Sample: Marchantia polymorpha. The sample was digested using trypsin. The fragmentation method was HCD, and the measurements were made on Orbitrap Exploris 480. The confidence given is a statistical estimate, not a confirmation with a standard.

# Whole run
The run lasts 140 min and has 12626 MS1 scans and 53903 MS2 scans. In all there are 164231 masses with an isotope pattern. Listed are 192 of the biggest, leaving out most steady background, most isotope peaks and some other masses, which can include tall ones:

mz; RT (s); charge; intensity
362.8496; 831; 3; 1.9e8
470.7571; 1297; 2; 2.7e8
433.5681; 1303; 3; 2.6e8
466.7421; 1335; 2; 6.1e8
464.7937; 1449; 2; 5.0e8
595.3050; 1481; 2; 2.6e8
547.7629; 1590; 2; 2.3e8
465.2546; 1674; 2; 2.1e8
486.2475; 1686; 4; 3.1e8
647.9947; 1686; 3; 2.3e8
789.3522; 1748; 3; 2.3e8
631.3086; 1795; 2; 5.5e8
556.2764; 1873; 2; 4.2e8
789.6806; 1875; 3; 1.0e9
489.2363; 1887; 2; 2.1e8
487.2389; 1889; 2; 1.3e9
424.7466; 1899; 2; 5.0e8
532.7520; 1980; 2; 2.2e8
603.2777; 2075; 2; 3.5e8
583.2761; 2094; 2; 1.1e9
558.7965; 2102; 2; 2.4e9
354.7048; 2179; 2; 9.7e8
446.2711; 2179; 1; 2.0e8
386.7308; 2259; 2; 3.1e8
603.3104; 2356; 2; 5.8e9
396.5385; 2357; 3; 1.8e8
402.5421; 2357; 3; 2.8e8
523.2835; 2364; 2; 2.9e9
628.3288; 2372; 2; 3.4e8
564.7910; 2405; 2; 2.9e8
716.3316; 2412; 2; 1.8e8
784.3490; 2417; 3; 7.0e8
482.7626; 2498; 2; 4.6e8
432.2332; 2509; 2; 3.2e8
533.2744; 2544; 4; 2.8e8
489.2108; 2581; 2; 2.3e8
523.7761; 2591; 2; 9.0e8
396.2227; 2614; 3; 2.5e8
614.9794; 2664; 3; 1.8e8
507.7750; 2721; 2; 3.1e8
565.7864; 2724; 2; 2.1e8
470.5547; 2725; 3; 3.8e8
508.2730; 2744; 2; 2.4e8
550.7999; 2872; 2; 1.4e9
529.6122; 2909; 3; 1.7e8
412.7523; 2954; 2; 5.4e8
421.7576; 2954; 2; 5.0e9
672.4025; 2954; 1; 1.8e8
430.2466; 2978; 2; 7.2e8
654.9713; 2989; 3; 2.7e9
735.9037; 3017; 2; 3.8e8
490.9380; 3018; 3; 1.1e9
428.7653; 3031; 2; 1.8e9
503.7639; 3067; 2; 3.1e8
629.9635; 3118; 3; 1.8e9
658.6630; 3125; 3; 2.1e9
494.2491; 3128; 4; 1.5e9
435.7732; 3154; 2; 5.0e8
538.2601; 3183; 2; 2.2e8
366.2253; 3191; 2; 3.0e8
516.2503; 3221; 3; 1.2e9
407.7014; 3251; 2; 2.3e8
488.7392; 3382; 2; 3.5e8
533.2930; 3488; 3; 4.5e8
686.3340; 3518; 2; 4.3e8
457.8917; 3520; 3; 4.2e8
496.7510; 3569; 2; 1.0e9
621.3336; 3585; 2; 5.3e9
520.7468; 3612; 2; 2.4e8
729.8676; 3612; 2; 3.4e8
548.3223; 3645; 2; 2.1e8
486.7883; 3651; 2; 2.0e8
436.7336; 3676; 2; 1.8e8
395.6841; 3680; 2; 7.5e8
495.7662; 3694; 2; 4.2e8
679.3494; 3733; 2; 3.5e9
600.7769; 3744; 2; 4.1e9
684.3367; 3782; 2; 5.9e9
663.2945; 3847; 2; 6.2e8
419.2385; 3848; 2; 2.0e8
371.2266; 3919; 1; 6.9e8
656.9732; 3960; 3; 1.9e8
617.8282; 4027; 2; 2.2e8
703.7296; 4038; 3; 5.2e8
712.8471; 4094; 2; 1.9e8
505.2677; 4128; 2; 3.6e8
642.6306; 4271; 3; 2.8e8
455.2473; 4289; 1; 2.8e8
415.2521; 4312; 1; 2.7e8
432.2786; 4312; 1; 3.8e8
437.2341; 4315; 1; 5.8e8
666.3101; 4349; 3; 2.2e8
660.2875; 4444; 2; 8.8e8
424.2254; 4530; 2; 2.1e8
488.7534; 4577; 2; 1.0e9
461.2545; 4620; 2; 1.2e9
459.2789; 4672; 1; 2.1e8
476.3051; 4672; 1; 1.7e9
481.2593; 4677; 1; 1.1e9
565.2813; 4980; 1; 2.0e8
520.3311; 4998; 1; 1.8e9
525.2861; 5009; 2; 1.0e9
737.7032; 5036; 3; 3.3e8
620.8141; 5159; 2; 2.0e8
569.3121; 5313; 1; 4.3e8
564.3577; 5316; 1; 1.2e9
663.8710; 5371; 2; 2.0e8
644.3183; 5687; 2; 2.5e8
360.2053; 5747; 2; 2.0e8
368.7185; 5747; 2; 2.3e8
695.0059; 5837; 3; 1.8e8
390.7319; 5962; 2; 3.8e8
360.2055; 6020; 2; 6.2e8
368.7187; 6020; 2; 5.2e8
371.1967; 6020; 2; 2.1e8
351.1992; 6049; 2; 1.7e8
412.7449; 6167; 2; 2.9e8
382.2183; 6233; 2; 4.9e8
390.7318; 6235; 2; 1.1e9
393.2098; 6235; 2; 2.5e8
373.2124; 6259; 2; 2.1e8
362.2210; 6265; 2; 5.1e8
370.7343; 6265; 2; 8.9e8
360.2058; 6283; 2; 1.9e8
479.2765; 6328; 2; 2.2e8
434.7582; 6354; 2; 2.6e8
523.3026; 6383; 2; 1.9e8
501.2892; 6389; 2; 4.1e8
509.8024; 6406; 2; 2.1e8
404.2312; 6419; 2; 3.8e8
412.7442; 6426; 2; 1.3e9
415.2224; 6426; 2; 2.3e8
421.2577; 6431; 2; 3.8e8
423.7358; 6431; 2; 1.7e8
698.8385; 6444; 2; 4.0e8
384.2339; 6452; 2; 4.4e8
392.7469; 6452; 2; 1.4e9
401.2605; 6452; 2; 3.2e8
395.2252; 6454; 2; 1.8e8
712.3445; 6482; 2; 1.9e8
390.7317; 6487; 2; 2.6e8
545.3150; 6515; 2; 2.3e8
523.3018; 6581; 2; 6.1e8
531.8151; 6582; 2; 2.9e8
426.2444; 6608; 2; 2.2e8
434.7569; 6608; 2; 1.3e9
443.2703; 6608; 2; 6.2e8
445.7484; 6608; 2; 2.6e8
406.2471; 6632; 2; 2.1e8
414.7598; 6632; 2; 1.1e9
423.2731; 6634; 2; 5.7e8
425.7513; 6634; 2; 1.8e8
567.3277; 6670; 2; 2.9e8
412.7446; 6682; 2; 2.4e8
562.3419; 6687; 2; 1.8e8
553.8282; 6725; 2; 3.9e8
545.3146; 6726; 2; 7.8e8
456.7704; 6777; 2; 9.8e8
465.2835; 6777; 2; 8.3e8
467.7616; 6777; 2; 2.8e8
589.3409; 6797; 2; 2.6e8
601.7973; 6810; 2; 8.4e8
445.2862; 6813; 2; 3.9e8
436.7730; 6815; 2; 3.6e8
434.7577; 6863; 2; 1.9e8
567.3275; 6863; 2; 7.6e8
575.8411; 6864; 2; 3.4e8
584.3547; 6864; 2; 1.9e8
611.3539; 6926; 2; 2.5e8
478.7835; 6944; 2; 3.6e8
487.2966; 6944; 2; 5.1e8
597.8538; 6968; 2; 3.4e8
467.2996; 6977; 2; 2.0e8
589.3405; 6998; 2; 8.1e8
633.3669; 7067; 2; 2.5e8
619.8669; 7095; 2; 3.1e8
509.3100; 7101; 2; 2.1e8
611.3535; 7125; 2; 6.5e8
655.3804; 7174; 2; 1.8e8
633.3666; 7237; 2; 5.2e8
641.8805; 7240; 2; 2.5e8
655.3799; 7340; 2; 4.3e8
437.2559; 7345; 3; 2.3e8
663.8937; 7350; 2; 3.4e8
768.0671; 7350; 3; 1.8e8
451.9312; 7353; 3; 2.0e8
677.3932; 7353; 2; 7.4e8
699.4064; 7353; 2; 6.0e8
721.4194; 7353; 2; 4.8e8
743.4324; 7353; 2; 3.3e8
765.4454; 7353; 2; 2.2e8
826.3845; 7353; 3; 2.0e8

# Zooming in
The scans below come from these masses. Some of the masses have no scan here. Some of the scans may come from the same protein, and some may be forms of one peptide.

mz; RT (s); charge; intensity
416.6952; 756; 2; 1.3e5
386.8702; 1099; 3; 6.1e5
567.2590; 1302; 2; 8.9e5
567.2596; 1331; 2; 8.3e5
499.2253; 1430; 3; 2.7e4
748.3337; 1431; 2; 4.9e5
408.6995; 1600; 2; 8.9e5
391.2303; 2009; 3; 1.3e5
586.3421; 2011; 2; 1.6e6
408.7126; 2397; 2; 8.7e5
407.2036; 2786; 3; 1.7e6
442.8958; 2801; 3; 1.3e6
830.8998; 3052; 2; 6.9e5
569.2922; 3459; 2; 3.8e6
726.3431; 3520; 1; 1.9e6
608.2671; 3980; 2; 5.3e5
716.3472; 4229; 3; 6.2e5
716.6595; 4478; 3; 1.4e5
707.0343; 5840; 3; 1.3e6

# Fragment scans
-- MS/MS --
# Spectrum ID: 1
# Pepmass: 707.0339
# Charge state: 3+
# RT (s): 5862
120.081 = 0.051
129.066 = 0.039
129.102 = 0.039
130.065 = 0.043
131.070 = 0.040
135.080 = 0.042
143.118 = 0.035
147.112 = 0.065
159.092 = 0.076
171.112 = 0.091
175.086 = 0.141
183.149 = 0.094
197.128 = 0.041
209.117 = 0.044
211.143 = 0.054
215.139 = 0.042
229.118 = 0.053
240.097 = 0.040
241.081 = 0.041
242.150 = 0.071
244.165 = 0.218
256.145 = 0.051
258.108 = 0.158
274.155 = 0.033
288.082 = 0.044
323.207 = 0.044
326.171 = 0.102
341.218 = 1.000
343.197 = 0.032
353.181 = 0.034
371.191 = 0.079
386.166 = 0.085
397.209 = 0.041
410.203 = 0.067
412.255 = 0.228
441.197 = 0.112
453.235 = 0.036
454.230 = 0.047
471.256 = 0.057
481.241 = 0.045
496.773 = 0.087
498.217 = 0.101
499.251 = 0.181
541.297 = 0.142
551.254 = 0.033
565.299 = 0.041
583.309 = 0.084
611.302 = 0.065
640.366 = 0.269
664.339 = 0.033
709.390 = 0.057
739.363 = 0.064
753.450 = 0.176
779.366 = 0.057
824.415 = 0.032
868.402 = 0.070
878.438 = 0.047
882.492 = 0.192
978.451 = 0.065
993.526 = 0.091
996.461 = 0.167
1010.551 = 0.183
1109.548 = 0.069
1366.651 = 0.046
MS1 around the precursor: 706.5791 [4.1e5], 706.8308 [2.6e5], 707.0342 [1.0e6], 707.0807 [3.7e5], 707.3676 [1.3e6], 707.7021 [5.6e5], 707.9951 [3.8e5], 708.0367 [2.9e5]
Marked peaks: 129.066 int. GA; 129.102 y1-H2O; 143.118 a2; 147.112 y1; 171.112 b2; 183.149 int. PI-CO; 211.143 int. PI; 229.118 int. ID; 240.097 int. QE-H2O; 242.150 b3; 244.165 y2; 258.108 int. QE; 288.082 int. DDG; 323.207 y3-H2O; 326.171 int. PID; 341.218 y3; 343.197 a4; 353.181 b4-H2O; 371.191 b4; 397.209 int. APID; 410.203 b5-H2O; 412.255 y4; 441.197 int. PIDD; 471.256 a6; 481.241 b6-H2O; 496.773 y9-H2O++; 498.217 int. PIDDG; 499.251 b6; 541.297 y5; 611.302 int. PIDDGI; 640.366 y6; 709.390 b8; 753.450 y7; 824.415 b9; 882.492 y8; 978.451 b11-H2O; 993.526 y9-NH3; 996.461 b11; 1010.551 y9; 1109.548 b12; 1366.651 b14
First choice: LGAEGAPIDDGIQEIVEAPPK, probability 99%
Source protein: Uncharacterized protein (AXG93_4284s1020, A0A176VT72)

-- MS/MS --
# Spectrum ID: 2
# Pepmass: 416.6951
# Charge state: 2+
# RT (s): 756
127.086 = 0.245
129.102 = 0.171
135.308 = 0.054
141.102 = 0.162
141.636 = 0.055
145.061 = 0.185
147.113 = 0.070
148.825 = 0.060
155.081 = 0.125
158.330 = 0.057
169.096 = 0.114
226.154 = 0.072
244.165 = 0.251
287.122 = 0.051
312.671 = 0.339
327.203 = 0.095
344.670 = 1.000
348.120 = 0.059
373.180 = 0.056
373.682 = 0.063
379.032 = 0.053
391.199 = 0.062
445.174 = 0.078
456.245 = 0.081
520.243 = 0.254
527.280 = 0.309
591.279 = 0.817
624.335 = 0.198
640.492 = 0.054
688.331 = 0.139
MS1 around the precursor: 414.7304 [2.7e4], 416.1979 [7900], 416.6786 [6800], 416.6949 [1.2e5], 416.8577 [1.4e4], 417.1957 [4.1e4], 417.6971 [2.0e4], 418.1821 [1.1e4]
Marked peaks: 127.086 int. GP-CO; 129.102 y1-H2O; 141.102 int. PA-CO; 145.061 b2; 147.113 y1; 155.081 int. GP; 169.096 int. PA; 226.154 y2-H2O; 244.165 y2; 312.671 y6-CH4SO++; 327.203 y3-CH4SO; 344.670 y6++; 348.120 int. AEM[+15.9949]; 373.180 y7++; 391.199 y3; 445.174 int. PAEM[+15.9949]; 456.245 y4-CH4SO; 520.243 y4; 527.280 y5-CH4SO; 591.279 y5; 624.335 y6-CH4SO; 688.331 y6
First choice: SGPAEM[+15.9949]PK, probability 99%
Source protein: Uncharacterized protein (AXG93_4492s1540, A0A176W6C3)

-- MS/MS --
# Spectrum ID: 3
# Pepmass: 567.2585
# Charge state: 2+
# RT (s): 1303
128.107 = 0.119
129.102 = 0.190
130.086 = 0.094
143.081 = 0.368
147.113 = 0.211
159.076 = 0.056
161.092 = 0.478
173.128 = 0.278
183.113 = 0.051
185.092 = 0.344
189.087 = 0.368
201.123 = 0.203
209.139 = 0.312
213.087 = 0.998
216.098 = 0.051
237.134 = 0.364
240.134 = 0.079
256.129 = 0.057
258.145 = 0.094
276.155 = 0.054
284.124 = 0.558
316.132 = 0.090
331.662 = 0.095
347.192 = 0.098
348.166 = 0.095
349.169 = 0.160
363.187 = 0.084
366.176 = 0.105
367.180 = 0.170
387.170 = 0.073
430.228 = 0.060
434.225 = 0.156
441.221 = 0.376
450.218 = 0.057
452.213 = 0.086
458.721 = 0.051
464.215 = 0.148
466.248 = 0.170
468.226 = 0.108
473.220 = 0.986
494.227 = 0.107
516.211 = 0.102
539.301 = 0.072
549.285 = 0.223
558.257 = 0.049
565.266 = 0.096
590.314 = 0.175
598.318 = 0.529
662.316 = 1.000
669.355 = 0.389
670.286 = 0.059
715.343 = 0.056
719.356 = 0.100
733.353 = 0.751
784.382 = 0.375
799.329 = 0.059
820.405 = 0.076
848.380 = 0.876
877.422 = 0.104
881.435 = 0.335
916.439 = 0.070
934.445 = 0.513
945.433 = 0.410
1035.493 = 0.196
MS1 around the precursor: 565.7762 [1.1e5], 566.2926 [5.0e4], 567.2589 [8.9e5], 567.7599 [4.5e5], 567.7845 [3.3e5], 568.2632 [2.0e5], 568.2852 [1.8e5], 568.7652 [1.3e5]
Marked peaks: 129.102 y1-H2O; 130.086 y1-NH3; 147.113 y1; 161.092 a2; 185.092 int. PD-CO; 189.087 b2; 213.087 int. PD; 240.134 int. APA; 258.145 a3; 276.155 y2; 284.124 int. PDA; 316.132 int. PAM[+15.9949]; 331.662 y6++; 347.192 y3; 367.180 y7++; 387.170 int. APAM[+15.9949]; 430.228 y4-CH4SO; 441.221 y9-CH4SO++; 452.213 int. PDAPA; 464.215 y9-H2O++; 473.220 y9++; 494.227 y4; 516.211 int. PAM[+15.9949]AE; 558.257 precursor-H2O++; 565.266 y5; 598.318 y6-CH4SO; 662.316 y6; 669.355 y7-CH4SO; 715.343 y7-H2O; 733.353 y7; 784.382 y8-CH4SO; 848.380 y8; 881.435 y9-CH4SO; 945.433 y9
First choice: STPDAPAM[+15.9949]AEK, probability 99%
Source protein: Uncharacterized protein (AXG93_4284s1020, A0A176VT72)

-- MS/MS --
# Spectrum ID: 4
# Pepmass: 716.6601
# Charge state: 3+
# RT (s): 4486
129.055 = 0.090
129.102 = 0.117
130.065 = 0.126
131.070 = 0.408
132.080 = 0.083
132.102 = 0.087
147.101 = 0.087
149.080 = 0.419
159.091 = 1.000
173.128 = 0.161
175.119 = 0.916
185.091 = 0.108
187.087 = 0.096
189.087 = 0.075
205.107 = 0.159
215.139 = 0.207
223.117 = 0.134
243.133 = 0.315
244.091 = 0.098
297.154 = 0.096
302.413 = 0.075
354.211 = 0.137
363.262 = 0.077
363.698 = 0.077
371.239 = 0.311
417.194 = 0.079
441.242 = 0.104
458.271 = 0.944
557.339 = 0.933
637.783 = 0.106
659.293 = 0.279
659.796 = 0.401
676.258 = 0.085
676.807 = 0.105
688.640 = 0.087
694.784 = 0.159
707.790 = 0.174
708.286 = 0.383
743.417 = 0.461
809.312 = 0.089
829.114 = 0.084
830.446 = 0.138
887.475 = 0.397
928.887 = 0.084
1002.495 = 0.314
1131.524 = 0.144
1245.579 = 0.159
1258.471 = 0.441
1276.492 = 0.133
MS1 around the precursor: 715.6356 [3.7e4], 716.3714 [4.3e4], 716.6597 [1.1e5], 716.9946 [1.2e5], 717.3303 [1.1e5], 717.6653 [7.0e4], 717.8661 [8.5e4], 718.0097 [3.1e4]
Marked peaks: 159.091 immonium W; 175.119 y1; 185.091 int. SP; 215.139 a2; 243.133 b2; 244.091 int. EN; 354.211 y3-NH3; 363.698 y6-NH3++; 371.239 y3; 441.242 y4-NH3; 458.271 y4; 557.339 y5; 676.258 b6; 743.417 y6; 830.446 y7; 887.475 y8; 1002.495 y9; 1245.579 y11
First choice: LENN[+0.9840]GM[+15.9949]VQNEDGSWVSPVR, probability 75%; alternatively LEN[+0.9840]NGM[+15.9949]VQNEDGSWVSPVR, probability 15%
Source protein: Phospholipase A1 (AXG93_223s1230, A0A176W5H7)

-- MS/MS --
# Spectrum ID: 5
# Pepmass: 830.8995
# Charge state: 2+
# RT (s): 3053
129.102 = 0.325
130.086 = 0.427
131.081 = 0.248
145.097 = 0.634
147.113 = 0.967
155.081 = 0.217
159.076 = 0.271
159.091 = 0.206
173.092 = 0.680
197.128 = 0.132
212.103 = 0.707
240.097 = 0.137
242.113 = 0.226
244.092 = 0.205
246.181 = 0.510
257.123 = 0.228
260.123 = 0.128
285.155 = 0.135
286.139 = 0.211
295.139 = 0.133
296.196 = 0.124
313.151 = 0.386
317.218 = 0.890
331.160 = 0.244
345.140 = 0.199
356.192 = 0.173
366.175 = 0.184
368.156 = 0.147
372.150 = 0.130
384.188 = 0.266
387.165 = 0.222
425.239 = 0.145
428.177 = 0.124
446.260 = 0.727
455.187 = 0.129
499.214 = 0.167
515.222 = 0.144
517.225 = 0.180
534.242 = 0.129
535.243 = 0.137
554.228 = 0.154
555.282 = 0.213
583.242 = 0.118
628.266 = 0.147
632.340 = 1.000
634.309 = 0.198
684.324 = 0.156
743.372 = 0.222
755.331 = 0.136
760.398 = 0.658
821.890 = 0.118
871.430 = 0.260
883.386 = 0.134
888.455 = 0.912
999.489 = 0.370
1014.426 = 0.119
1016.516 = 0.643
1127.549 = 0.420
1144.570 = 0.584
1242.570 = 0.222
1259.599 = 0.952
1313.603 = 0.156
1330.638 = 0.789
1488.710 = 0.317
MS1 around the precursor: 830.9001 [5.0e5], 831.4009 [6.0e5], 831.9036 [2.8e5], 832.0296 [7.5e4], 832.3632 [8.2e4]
Marked peaks: 129.102 y1-H2O; 130.086 y1-NH3; 131.081 int. TG-CO; 145.097 a2; 147.113 y1; 155.081 b2-H2O; 159.076 int. TG; 159.091 immonium W; 173.092 b2; 212.103 b3-H2O; 242.113 int. TGT-H2O; 244.092 int. DQ; 246.181 y2; 257.123 int. QQ; 260.123 int. TGT; 313.151 b4-H2O; 317.218 y3; 331.160 b4; 345.140 int. GTAD; 372.150 int. DQQ; 384.188 b5-H2O; 387.165 int. WEA; 446.260 y4; 499.214 b6-H2O; 515.222 int. QWEA; 517.225 b6; 632.340 y5; 743.372 y6-NH3; 755.331 b8-H2O; 760.398 y6; 821.890 precursor-H2O++; 871.430 y7-NH3; 883.386 b9-H2O; 888.455 y7; 999.489 y8-NH3; 1016.516 y8; 1127.549 y9-NH3; 1144.570 y9; 1242.570 y10-NH3; 1259.599 y10; 1313.603 y11-NH3; 1330.638 y11; 1488.710 y13
First choice: ATGTADQQQQWEAVK, probability 99%
Source protein: Uncharacterized protein (AXG93_4492s1540, A0A176W6C3)

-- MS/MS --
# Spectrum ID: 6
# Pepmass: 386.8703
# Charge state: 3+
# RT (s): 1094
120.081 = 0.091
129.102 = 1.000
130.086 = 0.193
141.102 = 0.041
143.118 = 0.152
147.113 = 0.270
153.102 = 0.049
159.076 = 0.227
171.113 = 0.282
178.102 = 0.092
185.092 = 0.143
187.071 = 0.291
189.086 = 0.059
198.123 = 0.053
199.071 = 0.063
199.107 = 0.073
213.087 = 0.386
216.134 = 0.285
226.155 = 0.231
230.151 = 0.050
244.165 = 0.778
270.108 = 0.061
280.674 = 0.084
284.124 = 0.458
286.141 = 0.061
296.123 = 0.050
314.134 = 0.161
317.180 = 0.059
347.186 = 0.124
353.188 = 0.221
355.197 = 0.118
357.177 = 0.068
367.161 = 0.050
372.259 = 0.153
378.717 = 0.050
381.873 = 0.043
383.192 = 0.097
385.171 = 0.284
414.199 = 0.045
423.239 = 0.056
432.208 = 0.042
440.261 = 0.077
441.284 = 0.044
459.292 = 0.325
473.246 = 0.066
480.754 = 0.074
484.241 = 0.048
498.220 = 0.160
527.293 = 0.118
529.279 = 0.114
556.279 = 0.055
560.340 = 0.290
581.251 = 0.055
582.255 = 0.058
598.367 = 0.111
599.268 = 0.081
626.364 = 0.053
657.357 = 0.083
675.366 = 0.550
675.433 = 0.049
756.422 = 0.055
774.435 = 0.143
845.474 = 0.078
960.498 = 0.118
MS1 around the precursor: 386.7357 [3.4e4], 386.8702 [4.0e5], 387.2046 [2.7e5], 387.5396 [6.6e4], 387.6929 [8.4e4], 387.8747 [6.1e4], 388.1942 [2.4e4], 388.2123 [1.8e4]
Marked peaks: 129.102 y1-H2O; 130.086 y1-NH3; 147.113 y1; 159.076 int. DA-CO; 171.113 a2; 185.092 int. PD-CO; 187.071 int. DA; 189.086 int. TS; 198.123 int. SK-H2O; 199.107 b2; 213.087 int. PD; 216.134 int. SK; 226.155 y2-H2O; 230.151 y4++; 244.165 y2; 280.674 y5++; 284.124 int. PDA; 286.141 a3; 296.123 b3-H2O; 314.134 b3; 317.180 int. TSK; 353.188 y10+++; 357.177 a4; 367.161 b4-H2O; 372.259 y3; 378.717 y7-H2O++; 383.192 int. PDAV; 385.171 b4; 423.239 y8++; 432.208 int. DTSK; 441.284 y4-H2O; 459.292 y4; 480.754 y9++; 484.241 b5; 498.220 int. PDAVD; 529.279 y10++; 560.340 y5; 581.251 b6-H2O; 599.268 b6; 657.357 y6-H2O; 675.366 y6; 756.422 y7-H2O; 774.435 y7; 845.474 y8; 960.498 y9
First choice: TPDAVDTSKPK, probability 99%
Source protein: leucine--tRNA ligase (Mp_3g22600, A0AAF6B3N6)

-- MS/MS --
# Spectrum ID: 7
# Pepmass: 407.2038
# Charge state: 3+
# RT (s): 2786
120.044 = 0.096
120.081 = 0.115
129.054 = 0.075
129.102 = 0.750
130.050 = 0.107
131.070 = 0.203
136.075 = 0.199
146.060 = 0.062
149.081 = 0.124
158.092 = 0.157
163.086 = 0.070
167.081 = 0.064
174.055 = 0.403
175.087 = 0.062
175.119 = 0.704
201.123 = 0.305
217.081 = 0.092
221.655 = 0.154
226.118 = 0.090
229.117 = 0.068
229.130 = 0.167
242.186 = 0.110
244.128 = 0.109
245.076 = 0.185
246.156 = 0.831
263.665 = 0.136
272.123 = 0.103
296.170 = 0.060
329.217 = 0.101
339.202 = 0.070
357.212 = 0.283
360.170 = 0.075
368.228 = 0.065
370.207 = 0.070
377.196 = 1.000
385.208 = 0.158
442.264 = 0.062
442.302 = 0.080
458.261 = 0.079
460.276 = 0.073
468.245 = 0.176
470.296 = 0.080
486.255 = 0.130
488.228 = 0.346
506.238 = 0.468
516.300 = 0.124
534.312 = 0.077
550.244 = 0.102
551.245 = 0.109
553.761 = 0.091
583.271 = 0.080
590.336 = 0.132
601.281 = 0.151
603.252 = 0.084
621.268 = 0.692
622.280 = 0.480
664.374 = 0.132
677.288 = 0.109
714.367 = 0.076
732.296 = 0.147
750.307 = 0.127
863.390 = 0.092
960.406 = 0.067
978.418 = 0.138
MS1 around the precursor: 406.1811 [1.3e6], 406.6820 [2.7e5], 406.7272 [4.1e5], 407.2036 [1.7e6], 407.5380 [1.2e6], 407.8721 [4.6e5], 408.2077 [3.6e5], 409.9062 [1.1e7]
Marked peaks: 158.092 y1-NH3; 175.119 y1; 201.123 int. DI-CO; 217.081 int. ED-CO; 229.117 int. DI; 229.130 y2-NH3; 242.186 b2; 244.128 int. KD; 245.076 int. ED; 246.156 y2; 329.217 a3; 339.202 b3-H2O; 357.212 b3; 360.170 y3-NH3; 377.196 y3; 442.302 a4; 470.296 b4; 486.255 int. KDIE; 488.228 y4-H2O; 506.238 y4; 553.761 y9++; 603.252 y5-H2O; 621.268 y5; 714.367 b6; 732.296 y6-H2O; 750.307 y6; 863.390 y7; 960.406 y8-H2O; 978.418 y8
First choice: IKDIEDEMAR, probability 99%
Source protein: OBG-type G domain-containing protein (AXG93_3271s1090, A0A176VQN8)

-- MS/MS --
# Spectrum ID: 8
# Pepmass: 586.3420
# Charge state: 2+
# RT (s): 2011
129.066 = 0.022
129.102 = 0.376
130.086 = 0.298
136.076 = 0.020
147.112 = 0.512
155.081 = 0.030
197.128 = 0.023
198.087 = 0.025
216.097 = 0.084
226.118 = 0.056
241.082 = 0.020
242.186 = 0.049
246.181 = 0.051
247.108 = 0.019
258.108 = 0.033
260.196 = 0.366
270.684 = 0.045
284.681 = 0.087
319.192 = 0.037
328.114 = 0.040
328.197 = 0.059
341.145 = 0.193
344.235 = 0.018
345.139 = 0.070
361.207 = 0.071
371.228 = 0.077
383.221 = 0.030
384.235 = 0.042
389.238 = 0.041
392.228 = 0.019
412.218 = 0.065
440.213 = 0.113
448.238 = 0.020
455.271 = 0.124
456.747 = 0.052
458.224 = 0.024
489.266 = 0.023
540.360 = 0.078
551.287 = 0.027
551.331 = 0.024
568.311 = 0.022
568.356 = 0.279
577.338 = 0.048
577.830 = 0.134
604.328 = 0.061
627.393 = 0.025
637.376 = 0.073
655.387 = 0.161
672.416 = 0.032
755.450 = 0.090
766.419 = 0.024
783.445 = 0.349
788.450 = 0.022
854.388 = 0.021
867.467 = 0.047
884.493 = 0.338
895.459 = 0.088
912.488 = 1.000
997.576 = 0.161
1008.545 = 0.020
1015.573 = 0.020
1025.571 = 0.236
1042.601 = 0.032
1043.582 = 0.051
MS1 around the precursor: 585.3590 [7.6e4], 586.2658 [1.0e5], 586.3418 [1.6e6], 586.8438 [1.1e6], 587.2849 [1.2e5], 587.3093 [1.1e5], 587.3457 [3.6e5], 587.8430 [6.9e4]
Marked peaks: 129.102 y1-H2O; 130.086 y1-NH3; 147.112 y1; 198.087 int. SQ-H2O; 216.097 int. SQ; 242.186 y2-H2O; 258.108 int. QE; 260.196 y2; 284.681 b5++; 319.192 b6-H2O++; 328.197 b6++; 345.139 int. SQE; 371.228 y3-H2O; 383.221 b7-H2O++; 384.235 b3; 389.238 y3; 392.228 b7++; 448.238 b8-NH3++; 455.271 b4; 456.747 b8++; 458.224 int. ISQE; 540.360 a5; 551.331 b5-NH3; 568.356 b5; 577.338 precursor-H2O++; 577.830 precursor-NH3++; 604.328 y5; 627.393 a6; 637.376 b6-H2O; 655.387 b6; 755.450 a7; 766.419 b7-NH3; 783.445 b7; 788.450 y7; 884.493 a8; 895.459 b8-NH3; 912.488 b8; 997.576 a9; 1008.545 b9-NH3; 1015.573 y9; 1025.571 b9
First choice: RVQAISQELK, probability 99%
Source protein: Uncharacterized protein (AXG93_4492s1540, A0A176W6C3)

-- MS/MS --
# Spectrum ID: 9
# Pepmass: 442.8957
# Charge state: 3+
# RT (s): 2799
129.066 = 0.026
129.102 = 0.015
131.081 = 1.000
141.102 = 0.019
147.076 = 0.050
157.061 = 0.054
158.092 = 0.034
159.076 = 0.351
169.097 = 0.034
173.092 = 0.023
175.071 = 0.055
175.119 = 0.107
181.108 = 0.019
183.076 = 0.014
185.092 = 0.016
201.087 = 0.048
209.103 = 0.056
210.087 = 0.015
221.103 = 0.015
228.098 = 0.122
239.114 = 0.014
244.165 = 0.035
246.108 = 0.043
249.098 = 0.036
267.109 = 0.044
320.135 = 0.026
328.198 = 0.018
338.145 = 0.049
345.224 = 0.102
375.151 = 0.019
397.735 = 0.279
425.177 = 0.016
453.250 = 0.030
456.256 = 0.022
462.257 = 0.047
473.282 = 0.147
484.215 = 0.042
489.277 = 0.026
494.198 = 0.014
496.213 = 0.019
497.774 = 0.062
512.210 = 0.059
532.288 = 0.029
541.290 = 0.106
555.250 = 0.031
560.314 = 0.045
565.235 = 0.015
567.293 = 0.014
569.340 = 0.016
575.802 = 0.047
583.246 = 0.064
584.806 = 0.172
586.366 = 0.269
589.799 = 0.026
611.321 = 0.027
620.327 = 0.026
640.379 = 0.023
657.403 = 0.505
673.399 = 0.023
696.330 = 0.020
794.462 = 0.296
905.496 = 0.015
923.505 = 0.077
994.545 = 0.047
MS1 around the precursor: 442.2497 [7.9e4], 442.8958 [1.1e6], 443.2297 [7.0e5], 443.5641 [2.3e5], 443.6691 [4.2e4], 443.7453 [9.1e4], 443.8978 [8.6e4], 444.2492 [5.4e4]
Marked peaks: 131.081 a2; 147.076 int. SS-CO; 157.061 int. SS-H2O; 158.092 y1-NH3; 159.076 b2; 173.092 int. AE-CO; 175.071 int. SS; 175.119 y1; 181.108 int. HA-CO; 183.076 int. AE-H2O; 201.087 int. AE; 209.103 int. HA; 228.098 b3-H2O; 239.114 int. EH-CO; 246.108 b3; 249.098 int. EH-H2O; 267.109 int. EH; 320.135 int. AEH-H2O; 328.198 y3-NH3; 338.145 int. AEH; 345.224 y3; 375.151 int. SSAE; 397.735 y7++; 425.177 int. SAEH; 453.250 y8-H2O++; 456.256 y4-NH3; 462.257 y8++; 473.282 y4; 497.774 y9++; 532.288 y10-H2O++; 541.290 y10++; 569.340 y5-NH3; 575.802 y11-H2O++; 584.806 y11++; 586.366 y5; 611.321 y12-H2O++; 620.327 y12++; 640.379 y6-NH3; 657.403 y6; 794.462 y7; 905.496 y8-H2O; 923.505 y8; 994.545 y9
First choice: SASSAEHALQGLR, probability 99%
Source protein: Uncharacterized protein (AXG93_4492s1540, A0A176W6C3)

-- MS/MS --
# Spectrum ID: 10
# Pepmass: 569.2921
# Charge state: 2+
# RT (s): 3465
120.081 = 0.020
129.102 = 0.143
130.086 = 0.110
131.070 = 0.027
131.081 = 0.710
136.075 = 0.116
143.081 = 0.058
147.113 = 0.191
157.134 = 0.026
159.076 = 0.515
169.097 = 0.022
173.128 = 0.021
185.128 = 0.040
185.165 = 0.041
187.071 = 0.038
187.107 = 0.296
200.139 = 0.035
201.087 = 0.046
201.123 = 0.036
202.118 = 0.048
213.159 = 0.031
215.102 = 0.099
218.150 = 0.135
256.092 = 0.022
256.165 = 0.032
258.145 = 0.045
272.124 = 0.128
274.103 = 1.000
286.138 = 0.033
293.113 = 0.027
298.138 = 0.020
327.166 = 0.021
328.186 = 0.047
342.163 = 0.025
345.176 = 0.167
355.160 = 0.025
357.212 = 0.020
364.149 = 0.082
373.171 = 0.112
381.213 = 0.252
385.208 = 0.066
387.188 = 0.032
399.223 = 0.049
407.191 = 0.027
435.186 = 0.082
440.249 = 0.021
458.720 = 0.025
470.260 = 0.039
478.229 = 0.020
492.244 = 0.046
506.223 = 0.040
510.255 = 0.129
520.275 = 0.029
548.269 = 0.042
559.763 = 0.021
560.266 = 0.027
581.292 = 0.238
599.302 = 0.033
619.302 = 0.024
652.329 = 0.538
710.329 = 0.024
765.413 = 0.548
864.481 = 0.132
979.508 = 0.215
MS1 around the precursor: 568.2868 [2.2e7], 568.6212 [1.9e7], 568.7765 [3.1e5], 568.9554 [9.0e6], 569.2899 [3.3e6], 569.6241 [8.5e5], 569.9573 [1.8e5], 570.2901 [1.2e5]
Marked peaks: 129.102 y1-H2O; 130.086 y1-NH3; 131.081 a2; 136.075 immonium Y; 143.081 int. AA; 147.113 y1; 157.134 int. LA-CO; 159.076 b2; 185.128 int. LA; 185.165 int. VL-CO; 187.071 int. AD; 187.107 int. DV-CO; 200.139 y2-H2O; 201.087 int. AE; 201.123 y2-NH3; 213.159 int. VL; 215.102 int. DV; 218.150 y2; 256.092 b3-H2O; 256.165 int. LAA; 272.124 int. AAE; 274.103 b3; 286.138 int. ADV; 293.113 int. EY; 328.186 int. DVL; 345.176 a4; 355.160 b4-H2O; 364.149 int. AEY; 373.171 b4; 381.213 y3; 385.208 int. LAAE; 399.223 int. ADVL; 435.186 int. AAEY; 492.244 y4-H2O; 510.255 y4; 581.292 y5; 652.329 y6; 765.413 y7; 864.481 y8; 979.508 y9
First choice: SADVLAAEYAK, probability 99%
Source protein: Phospholipase A1 (AXG93_223s1230, A0A176W5H7)

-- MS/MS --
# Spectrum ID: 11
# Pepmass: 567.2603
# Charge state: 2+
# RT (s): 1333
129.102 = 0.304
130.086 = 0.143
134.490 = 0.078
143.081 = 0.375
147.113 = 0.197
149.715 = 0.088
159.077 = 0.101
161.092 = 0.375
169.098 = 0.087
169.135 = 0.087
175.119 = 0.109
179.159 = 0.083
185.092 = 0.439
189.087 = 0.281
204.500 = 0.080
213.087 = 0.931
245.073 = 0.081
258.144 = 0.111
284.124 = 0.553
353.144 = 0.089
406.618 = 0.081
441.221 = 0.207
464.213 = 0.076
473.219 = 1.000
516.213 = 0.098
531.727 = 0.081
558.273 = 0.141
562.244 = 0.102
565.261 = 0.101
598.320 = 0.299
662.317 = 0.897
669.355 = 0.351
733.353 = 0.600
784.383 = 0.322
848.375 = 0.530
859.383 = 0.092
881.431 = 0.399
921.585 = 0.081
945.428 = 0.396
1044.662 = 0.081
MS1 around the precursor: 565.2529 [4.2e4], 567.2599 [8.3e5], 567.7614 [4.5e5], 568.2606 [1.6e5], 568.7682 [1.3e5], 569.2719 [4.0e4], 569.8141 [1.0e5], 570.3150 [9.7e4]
Same precursor as scan 3. Recurring here: that scan's b2, y1, y5, y6, y7, y8, y9 and y9++.
Marked peaks: 129.102 y1-H2O; 130.086 y1-NH3; 147.113 y1; 161.092 a2; 169.098 int. AP; 185.092 int. PD-CO; 189.087 b2; 213.087 int. PD; 258.144 a3; 284.124 int. PDA; 441.221 y9-CH4SO++; 464.213 y9-H2O++; 473.219 y9++; 516.213 int. PAM[+15.9949]AE; 565.261 y5; 598.320 y6-CH4SO; 662.317 y6; 669.355 y7-CH4SO; 733.353 y7; 784.383 y8-CH4SO; 848.375 y8; 881.431 y9-CH4SO; 945.428 y9
First choice: STPDAPAM[+15.9949]AEK, probability 99%
Source protein: Uncharacterized protein (AXG93_4284s1020, A0A176VT72)

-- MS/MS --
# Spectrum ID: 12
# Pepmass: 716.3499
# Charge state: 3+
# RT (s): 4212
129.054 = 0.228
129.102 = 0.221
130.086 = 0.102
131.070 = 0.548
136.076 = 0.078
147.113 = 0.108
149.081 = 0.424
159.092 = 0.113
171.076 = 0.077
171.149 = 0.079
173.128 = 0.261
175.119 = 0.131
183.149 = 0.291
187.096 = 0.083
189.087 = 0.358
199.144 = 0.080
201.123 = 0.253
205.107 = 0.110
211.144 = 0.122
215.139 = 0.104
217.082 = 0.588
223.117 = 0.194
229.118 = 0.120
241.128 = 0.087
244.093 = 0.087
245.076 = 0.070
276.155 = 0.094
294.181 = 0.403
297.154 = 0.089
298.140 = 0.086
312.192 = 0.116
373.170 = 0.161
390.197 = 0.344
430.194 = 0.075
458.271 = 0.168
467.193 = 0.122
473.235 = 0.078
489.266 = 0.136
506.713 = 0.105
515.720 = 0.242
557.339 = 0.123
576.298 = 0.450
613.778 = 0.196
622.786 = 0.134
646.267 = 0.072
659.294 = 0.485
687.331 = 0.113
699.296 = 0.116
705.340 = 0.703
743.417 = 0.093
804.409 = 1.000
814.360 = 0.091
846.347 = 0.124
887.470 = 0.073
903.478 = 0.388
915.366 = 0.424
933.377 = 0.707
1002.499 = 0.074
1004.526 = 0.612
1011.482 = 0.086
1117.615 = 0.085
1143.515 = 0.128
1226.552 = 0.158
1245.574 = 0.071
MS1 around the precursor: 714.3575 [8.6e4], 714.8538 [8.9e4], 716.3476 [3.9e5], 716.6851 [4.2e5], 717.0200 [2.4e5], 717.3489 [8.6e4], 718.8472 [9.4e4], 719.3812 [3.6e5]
Marked peaks: 129.102 y1-H2O; 130.086 y1-NH3; 147.113 y1; 171.149 int. VV-CO; 173.128 int. TV-CO; 183.149 int. PI-CO; 189.087 a2; 199.144 int. VV; 201.123 int. TV; 211.144 int. PI; 215.139 int. IT; 217.082 b2; 229.118 int. VE; 244.093 int. NE; 245.076 int. ED; 276.155 y2; 294.181 int. PIT-H2O; 312.192 int. PIT; 373.170 y3-NH3; 390.197 y3; 430.194 int. GKED; 467.193 b9++; 473.235 b5; 489.266 y4; 506.713 b10-H2O++; 515.720 b10++; 576.298 y5; 613.778 b12-H2O++; 622.786 b12++; 687.331 y6-H2O; 699.296 b7-H2O; 705.340 y6; 804.409 y7; 846.347 b8; 903.478 y8; 915.366 b9-H2O; 933.377 b9; 1004.526 y9; 1117.615 y10; 1143.515 b11; 1226.552 b12-H2O
First choice: SEAGKEDESPITVVESVNEK, probability 99%
Source protein: ABC transporter domain-containing protein (AXG93_3483s1090, A0A176WB97)

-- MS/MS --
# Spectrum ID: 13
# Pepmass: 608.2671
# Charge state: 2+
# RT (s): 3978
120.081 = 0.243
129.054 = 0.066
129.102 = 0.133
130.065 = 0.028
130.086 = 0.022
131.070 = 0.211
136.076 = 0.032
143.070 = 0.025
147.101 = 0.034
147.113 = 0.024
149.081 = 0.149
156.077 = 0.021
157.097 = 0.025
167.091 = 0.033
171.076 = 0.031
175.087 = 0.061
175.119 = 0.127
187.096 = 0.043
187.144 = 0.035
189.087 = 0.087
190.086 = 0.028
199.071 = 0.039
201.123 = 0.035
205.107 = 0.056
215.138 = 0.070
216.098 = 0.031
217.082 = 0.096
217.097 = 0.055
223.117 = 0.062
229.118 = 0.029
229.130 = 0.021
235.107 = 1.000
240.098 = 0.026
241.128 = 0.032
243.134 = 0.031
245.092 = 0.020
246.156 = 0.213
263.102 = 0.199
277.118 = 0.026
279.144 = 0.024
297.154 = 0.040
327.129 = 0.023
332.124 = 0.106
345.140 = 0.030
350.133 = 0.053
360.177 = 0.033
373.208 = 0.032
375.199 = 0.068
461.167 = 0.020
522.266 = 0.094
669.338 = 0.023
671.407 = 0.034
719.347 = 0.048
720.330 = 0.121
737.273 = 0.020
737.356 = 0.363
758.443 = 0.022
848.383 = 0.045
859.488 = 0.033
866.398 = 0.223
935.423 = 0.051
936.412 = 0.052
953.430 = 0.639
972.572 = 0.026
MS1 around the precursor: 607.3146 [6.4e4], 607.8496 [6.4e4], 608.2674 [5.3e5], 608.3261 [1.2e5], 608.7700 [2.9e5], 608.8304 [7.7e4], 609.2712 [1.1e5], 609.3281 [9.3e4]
Marked peaks: 120.081 immonium F; 175.119 y1; 189.087 int. SE-CO; 199.071 int. SE-H2O; 216.098 int. QS; 217.082 int. SE; 229.130 y2-NH3; 235.107 a2; 245.092 b2-H2O; 246.156 y2; 263.102 b2; 277.118 int. FE; 327.129 int. SEQ-H2O; 332.124 b3-H2O; 345.140 int. SEQ; 350.133 b3; 360.177 y6-H2O++; 375.199 y3; 461.167 b4-H2O; 522.266 y4; 719.347 y6-H2O; 720.330 y6-NH3; 737.356 y6; 848.383 y7-H2O; 866.398 y7; 935.423 y8-H2O; 936.412 y8-NH3; 953.430 y8
First choice: DFSEQSFEAR, probability 99%
Source protein: Iron-sulfur cluster biosynthesis family protein (AXG93_1040s1130, A0A176VEX6)

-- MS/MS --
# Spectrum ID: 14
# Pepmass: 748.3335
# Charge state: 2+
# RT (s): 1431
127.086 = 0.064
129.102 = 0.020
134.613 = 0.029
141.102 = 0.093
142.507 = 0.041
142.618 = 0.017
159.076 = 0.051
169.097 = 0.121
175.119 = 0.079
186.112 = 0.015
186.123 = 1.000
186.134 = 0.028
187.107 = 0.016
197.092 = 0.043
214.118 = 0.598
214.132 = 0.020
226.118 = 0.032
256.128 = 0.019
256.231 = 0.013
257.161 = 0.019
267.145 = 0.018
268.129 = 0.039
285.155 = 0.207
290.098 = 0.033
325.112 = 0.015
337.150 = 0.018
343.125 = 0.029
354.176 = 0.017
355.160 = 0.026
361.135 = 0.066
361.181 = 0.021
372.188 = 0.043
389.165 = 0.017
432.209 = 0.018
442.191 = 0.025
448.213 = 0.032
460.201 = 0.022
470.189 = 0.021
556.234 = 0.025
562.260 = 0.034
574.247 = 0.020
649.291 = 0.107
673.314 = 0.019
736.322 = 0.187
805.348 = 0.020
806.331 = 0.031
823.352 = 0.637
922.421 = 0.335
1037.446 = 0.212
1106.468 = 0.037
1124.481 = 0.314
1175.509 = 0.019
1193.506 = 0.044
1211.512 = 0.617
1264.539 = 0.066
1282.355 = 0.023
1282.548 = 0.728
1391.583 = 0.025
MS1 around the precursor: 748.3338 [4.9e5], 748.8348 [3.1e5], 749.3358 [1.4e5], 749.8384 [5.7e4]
Marked peaks: 159.076 int. AS; 169.097 int. VS-H2O; 175.119 y1; 186.123 a2; 187.107 int. VS; 197.092 b2-NH3; 214.118 b2; 257.161 a3; 267.145 b3-H2O; 268.129 b3-NH3; 285.155 b3; 290.098 int. SSD; 354.176 b4-H2O; 355.160 b4-NH3; 361.135 int. ASSD; 361.181 y3; 372.188 b4; 389.165 int. SSDV; 442.191 b5-NH3; 448.213 y4; 556.234 b6-H2O; 562.260 y5; 574.247 b6; 649.291 y6; 673.314 b7; 736.322 y7; 805.348 y8-H2O; 806.331 y8-NH3; 823.352 y8; 922.421 y9; 1037.446 y10; 1106.468 y11-H2O; 1124.481 y11; 1193.506 y12-H2O; 1211.512 y12; 1264.539 y13-H2O; 1282.548 y13
First choice: NVASSDVSSSNSGER, probability 99%
Source protein: HRDC domain-containing protein (AXG93_4875s1180, A0A176WMV8)

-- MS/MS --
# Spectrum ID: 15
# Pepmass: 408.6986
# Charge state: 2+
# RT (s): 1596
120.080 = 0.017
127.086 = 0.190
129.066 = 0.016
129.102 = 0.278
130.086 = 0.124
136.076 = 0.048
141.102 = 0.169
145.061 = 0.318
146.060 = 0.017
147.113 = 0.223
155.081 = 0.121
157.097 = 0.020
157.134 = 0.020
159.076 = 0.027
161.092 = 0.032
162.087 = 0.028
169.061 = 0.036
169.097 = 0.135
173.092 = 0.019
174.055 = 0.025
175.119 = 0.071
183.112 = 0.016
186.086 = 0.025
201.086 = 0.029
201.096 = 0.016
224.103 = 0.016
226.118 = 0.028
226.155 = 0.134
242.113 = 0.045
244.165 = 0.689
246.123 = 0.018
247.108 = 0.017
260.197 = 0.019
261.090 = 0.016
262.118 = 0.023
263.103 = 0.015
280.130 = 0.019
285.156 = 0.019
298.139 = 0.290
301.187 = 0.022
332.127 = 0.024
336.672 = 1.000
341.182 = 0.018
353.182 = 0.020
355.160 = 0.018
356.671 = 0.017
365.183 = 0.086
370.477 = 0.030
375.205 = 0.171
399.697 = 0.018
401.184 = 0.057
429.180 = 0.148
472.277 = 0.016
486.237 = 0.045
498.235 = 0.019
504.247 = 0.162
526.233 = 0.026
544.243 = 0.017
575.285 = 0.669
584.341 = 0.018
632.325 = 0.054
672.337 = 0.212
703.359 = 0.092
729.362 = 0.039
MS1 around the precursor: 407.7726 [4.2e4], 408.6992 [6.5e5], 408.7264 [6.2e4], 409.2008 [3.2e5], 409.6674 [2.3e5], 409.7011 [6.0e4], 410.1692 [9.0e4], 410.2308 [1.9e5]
Against scan 2, this peptide measures about 15.99 Da lighter. The peaks in common include scan 2's b2, y1 and y2. Moved by the same mass, divided by the ion's charge: scan 2's y3 to 375.205, y4 to 504.247, y5 to 575.285, y6 to 672.337, y6++ to 336.672.
Marked peaks: 127.086 int. GP-CO; 129.102 y1-H2O; 130.086 y1-NH3; 141.102 int. PA-CO; 145.061 b2; 147.113 y1; 155.081 int. GP; 169.097 int. PA; 173.092 int. AE-CO; 201.086 int. AE; 224.103 b3-H2O; 226.118 int. GPA; 226.155 y2-H2O; 242.113 b3; 244.165 y2; 261.090 int. EM; 280.130 int. PAE-H2O; 298.139 int. PAE; 332.127 int. AEM; 336.672 y6++; 355.160 int. GPAE; 356.671 y7-NH3++; 365.183 y7++; 375.205 y3; 399.697 precursor-H2O++; 429.180 int. PAEM; 486.237 y4-H2O; 504.247 y4; 526.233 int. PAEMP; 575.285 y5; 672.337 y6; 729.362 y7
First choice: SGPAEMPK, probability 99%
Source protein: Uncharacterized protein (AXG93_4492s1540, A0A176W6C3)

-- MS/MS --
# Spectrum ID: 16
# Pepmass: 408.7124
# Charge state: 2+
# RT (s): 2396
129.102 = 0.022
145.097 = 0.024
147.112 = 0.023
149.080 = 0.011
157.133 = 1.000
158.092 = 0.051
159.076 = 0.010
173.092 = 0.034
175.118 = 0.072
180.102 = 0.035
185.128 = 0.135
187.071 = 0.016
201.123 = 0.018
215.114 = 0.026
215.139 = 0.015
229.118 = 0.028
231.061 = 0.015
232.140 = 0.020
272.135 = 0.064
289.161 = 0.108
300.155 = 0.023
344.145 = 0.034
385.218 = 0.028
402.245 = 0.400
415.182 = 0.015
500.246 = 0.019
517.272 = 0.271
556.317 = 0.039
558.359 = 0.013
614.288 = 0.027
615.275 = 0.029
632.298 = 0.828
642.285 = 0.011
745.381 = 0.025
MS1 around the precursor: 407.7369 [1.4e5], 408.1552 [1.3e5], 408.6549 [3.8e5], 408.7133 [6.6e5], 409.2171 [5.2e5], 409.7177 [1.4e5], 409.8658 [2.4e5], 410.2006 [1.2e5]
Marked peaks: 157.133 a2; 158.092 y1-NH3; 175.118 y1; 185.128 b2; 201.123 int. ID-CO; 215.114 y2-NH3; 229.118 int. ID; 231.061 int. DD; 232.140 y2; 272.135 y3-NH3; 289.161 y3; 300.155 b3; 344.145 int. IDD; 385.218 y4-NH3; 402.245 y4; 415.182 b4; 500.246 y5-NH3; 517.272 y5; 614.288 y6-H2O; 615.275 y6-NH3; 632.298 y6; 745.381 y7
First choice: AIDDLGGR, probability 99%
Source protein: Iron-sulfur cluster biosynthesis family protein (AXG93_1040s1130, A0A176VEX6)

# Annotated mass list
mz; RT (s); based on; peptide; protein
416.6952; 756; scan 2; SGPAEM[+15.9949]PK; Uncharacterized protein (A0A176W6C3)
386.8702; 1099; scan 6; TPDAVDTSKPK; leucine--tRNA ligase (A0AAF6B3N6)
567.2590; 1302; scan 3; STPDAPAM[+15.9949]AEK; Uncharacterized protein (A0A176VT72)
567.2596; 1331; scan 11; STPDAPAM[+15.9949]AEK; Uncharacterized protein (A0A176VT72)
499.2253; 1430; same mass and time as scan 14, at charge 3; NVASSDVSSSNSGER; HRDC domain-containing protein (A0A176WMV8)
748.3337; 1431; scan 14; NVASSDVSSSNSGER; HRDC domain-containing protein (A0A176WMV8)
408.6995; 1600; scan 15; SGPAEMPK; Uncharacterized protein (A0A176W6C3)
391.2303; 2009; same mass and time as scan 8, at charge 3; RVQAISQELK; Uncharacterized protein (A0A176W6C3)
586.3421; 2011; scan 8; RVQAISQELK; Uncharacterized protein (A0A176W6C3)
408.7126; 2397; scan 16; AIDDLGGR; Iron-sulfur cluster biosynthesis family protein (A0A176VEX6)
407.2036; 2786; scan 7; IKDIEDEMAR; OBG-type G domain-containing protein (A0A176VQN8)
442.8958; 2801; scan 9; SASSAEHALQGLR; Uncharacterized protein (A0A176W6C3)
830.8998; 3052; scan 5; ATGTADQQQQWEAVK; Uncharacterized protein (A0A176W6C3)
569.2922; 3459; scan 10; SADVLAAEYAK; Phospholipase A1 (A0A176W5H7)
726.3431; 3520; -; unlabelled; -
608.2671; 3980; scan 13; DFSEQSFEAR; Iron-sulfur cluster biosynthesis family protein (A0A176VEX6)
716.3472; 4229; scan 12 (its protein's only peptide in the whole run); SEAGKEDESPITVVESVNEK; ABC transporter domain-containing protein (A0A176WB97) (rests on one peptide)
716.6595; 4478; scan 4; LENN[+0.9840]GM[+15.9949]VQNEDGSWVSPVR (uncertain); Phospholipase A1 (A0A176W5H7)
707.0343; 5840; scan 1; LGAEGAPIDDGIQEIVEAPPK; Uncharacterized protein (A0A176VT72)

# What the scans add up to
- Scans 1, 3 and 11: 2 peptides of Uncharacterized protein (AXG93_4284s1020, A0A176VT72). These scans cover residues 106-126 and 374-384 of its 600 residues.
- Scans 2, 5, 8, 9 and 15: 4 peptides of Uncharacterized protein (AXG93_4492s1540, A0A176W6C3). These scans cover residues 10-17, 164-173, 221-233 and 238-252 of its 1023 residues.
- Scans 4 and 10: 2 peptides of Phospholipase A1 (AXG93_223s1230, A0A176W5H7). These scans cover residues 564-574 and 583-601 of its 612 residues.
- Scans 13 and 16: 2 peptides of Iron-sulfur cluster biosynthesis family protein (AXG93_1040s1130, A0A176VEX6). These scans cover residues 119-126 and 572-581 of its 704 residues.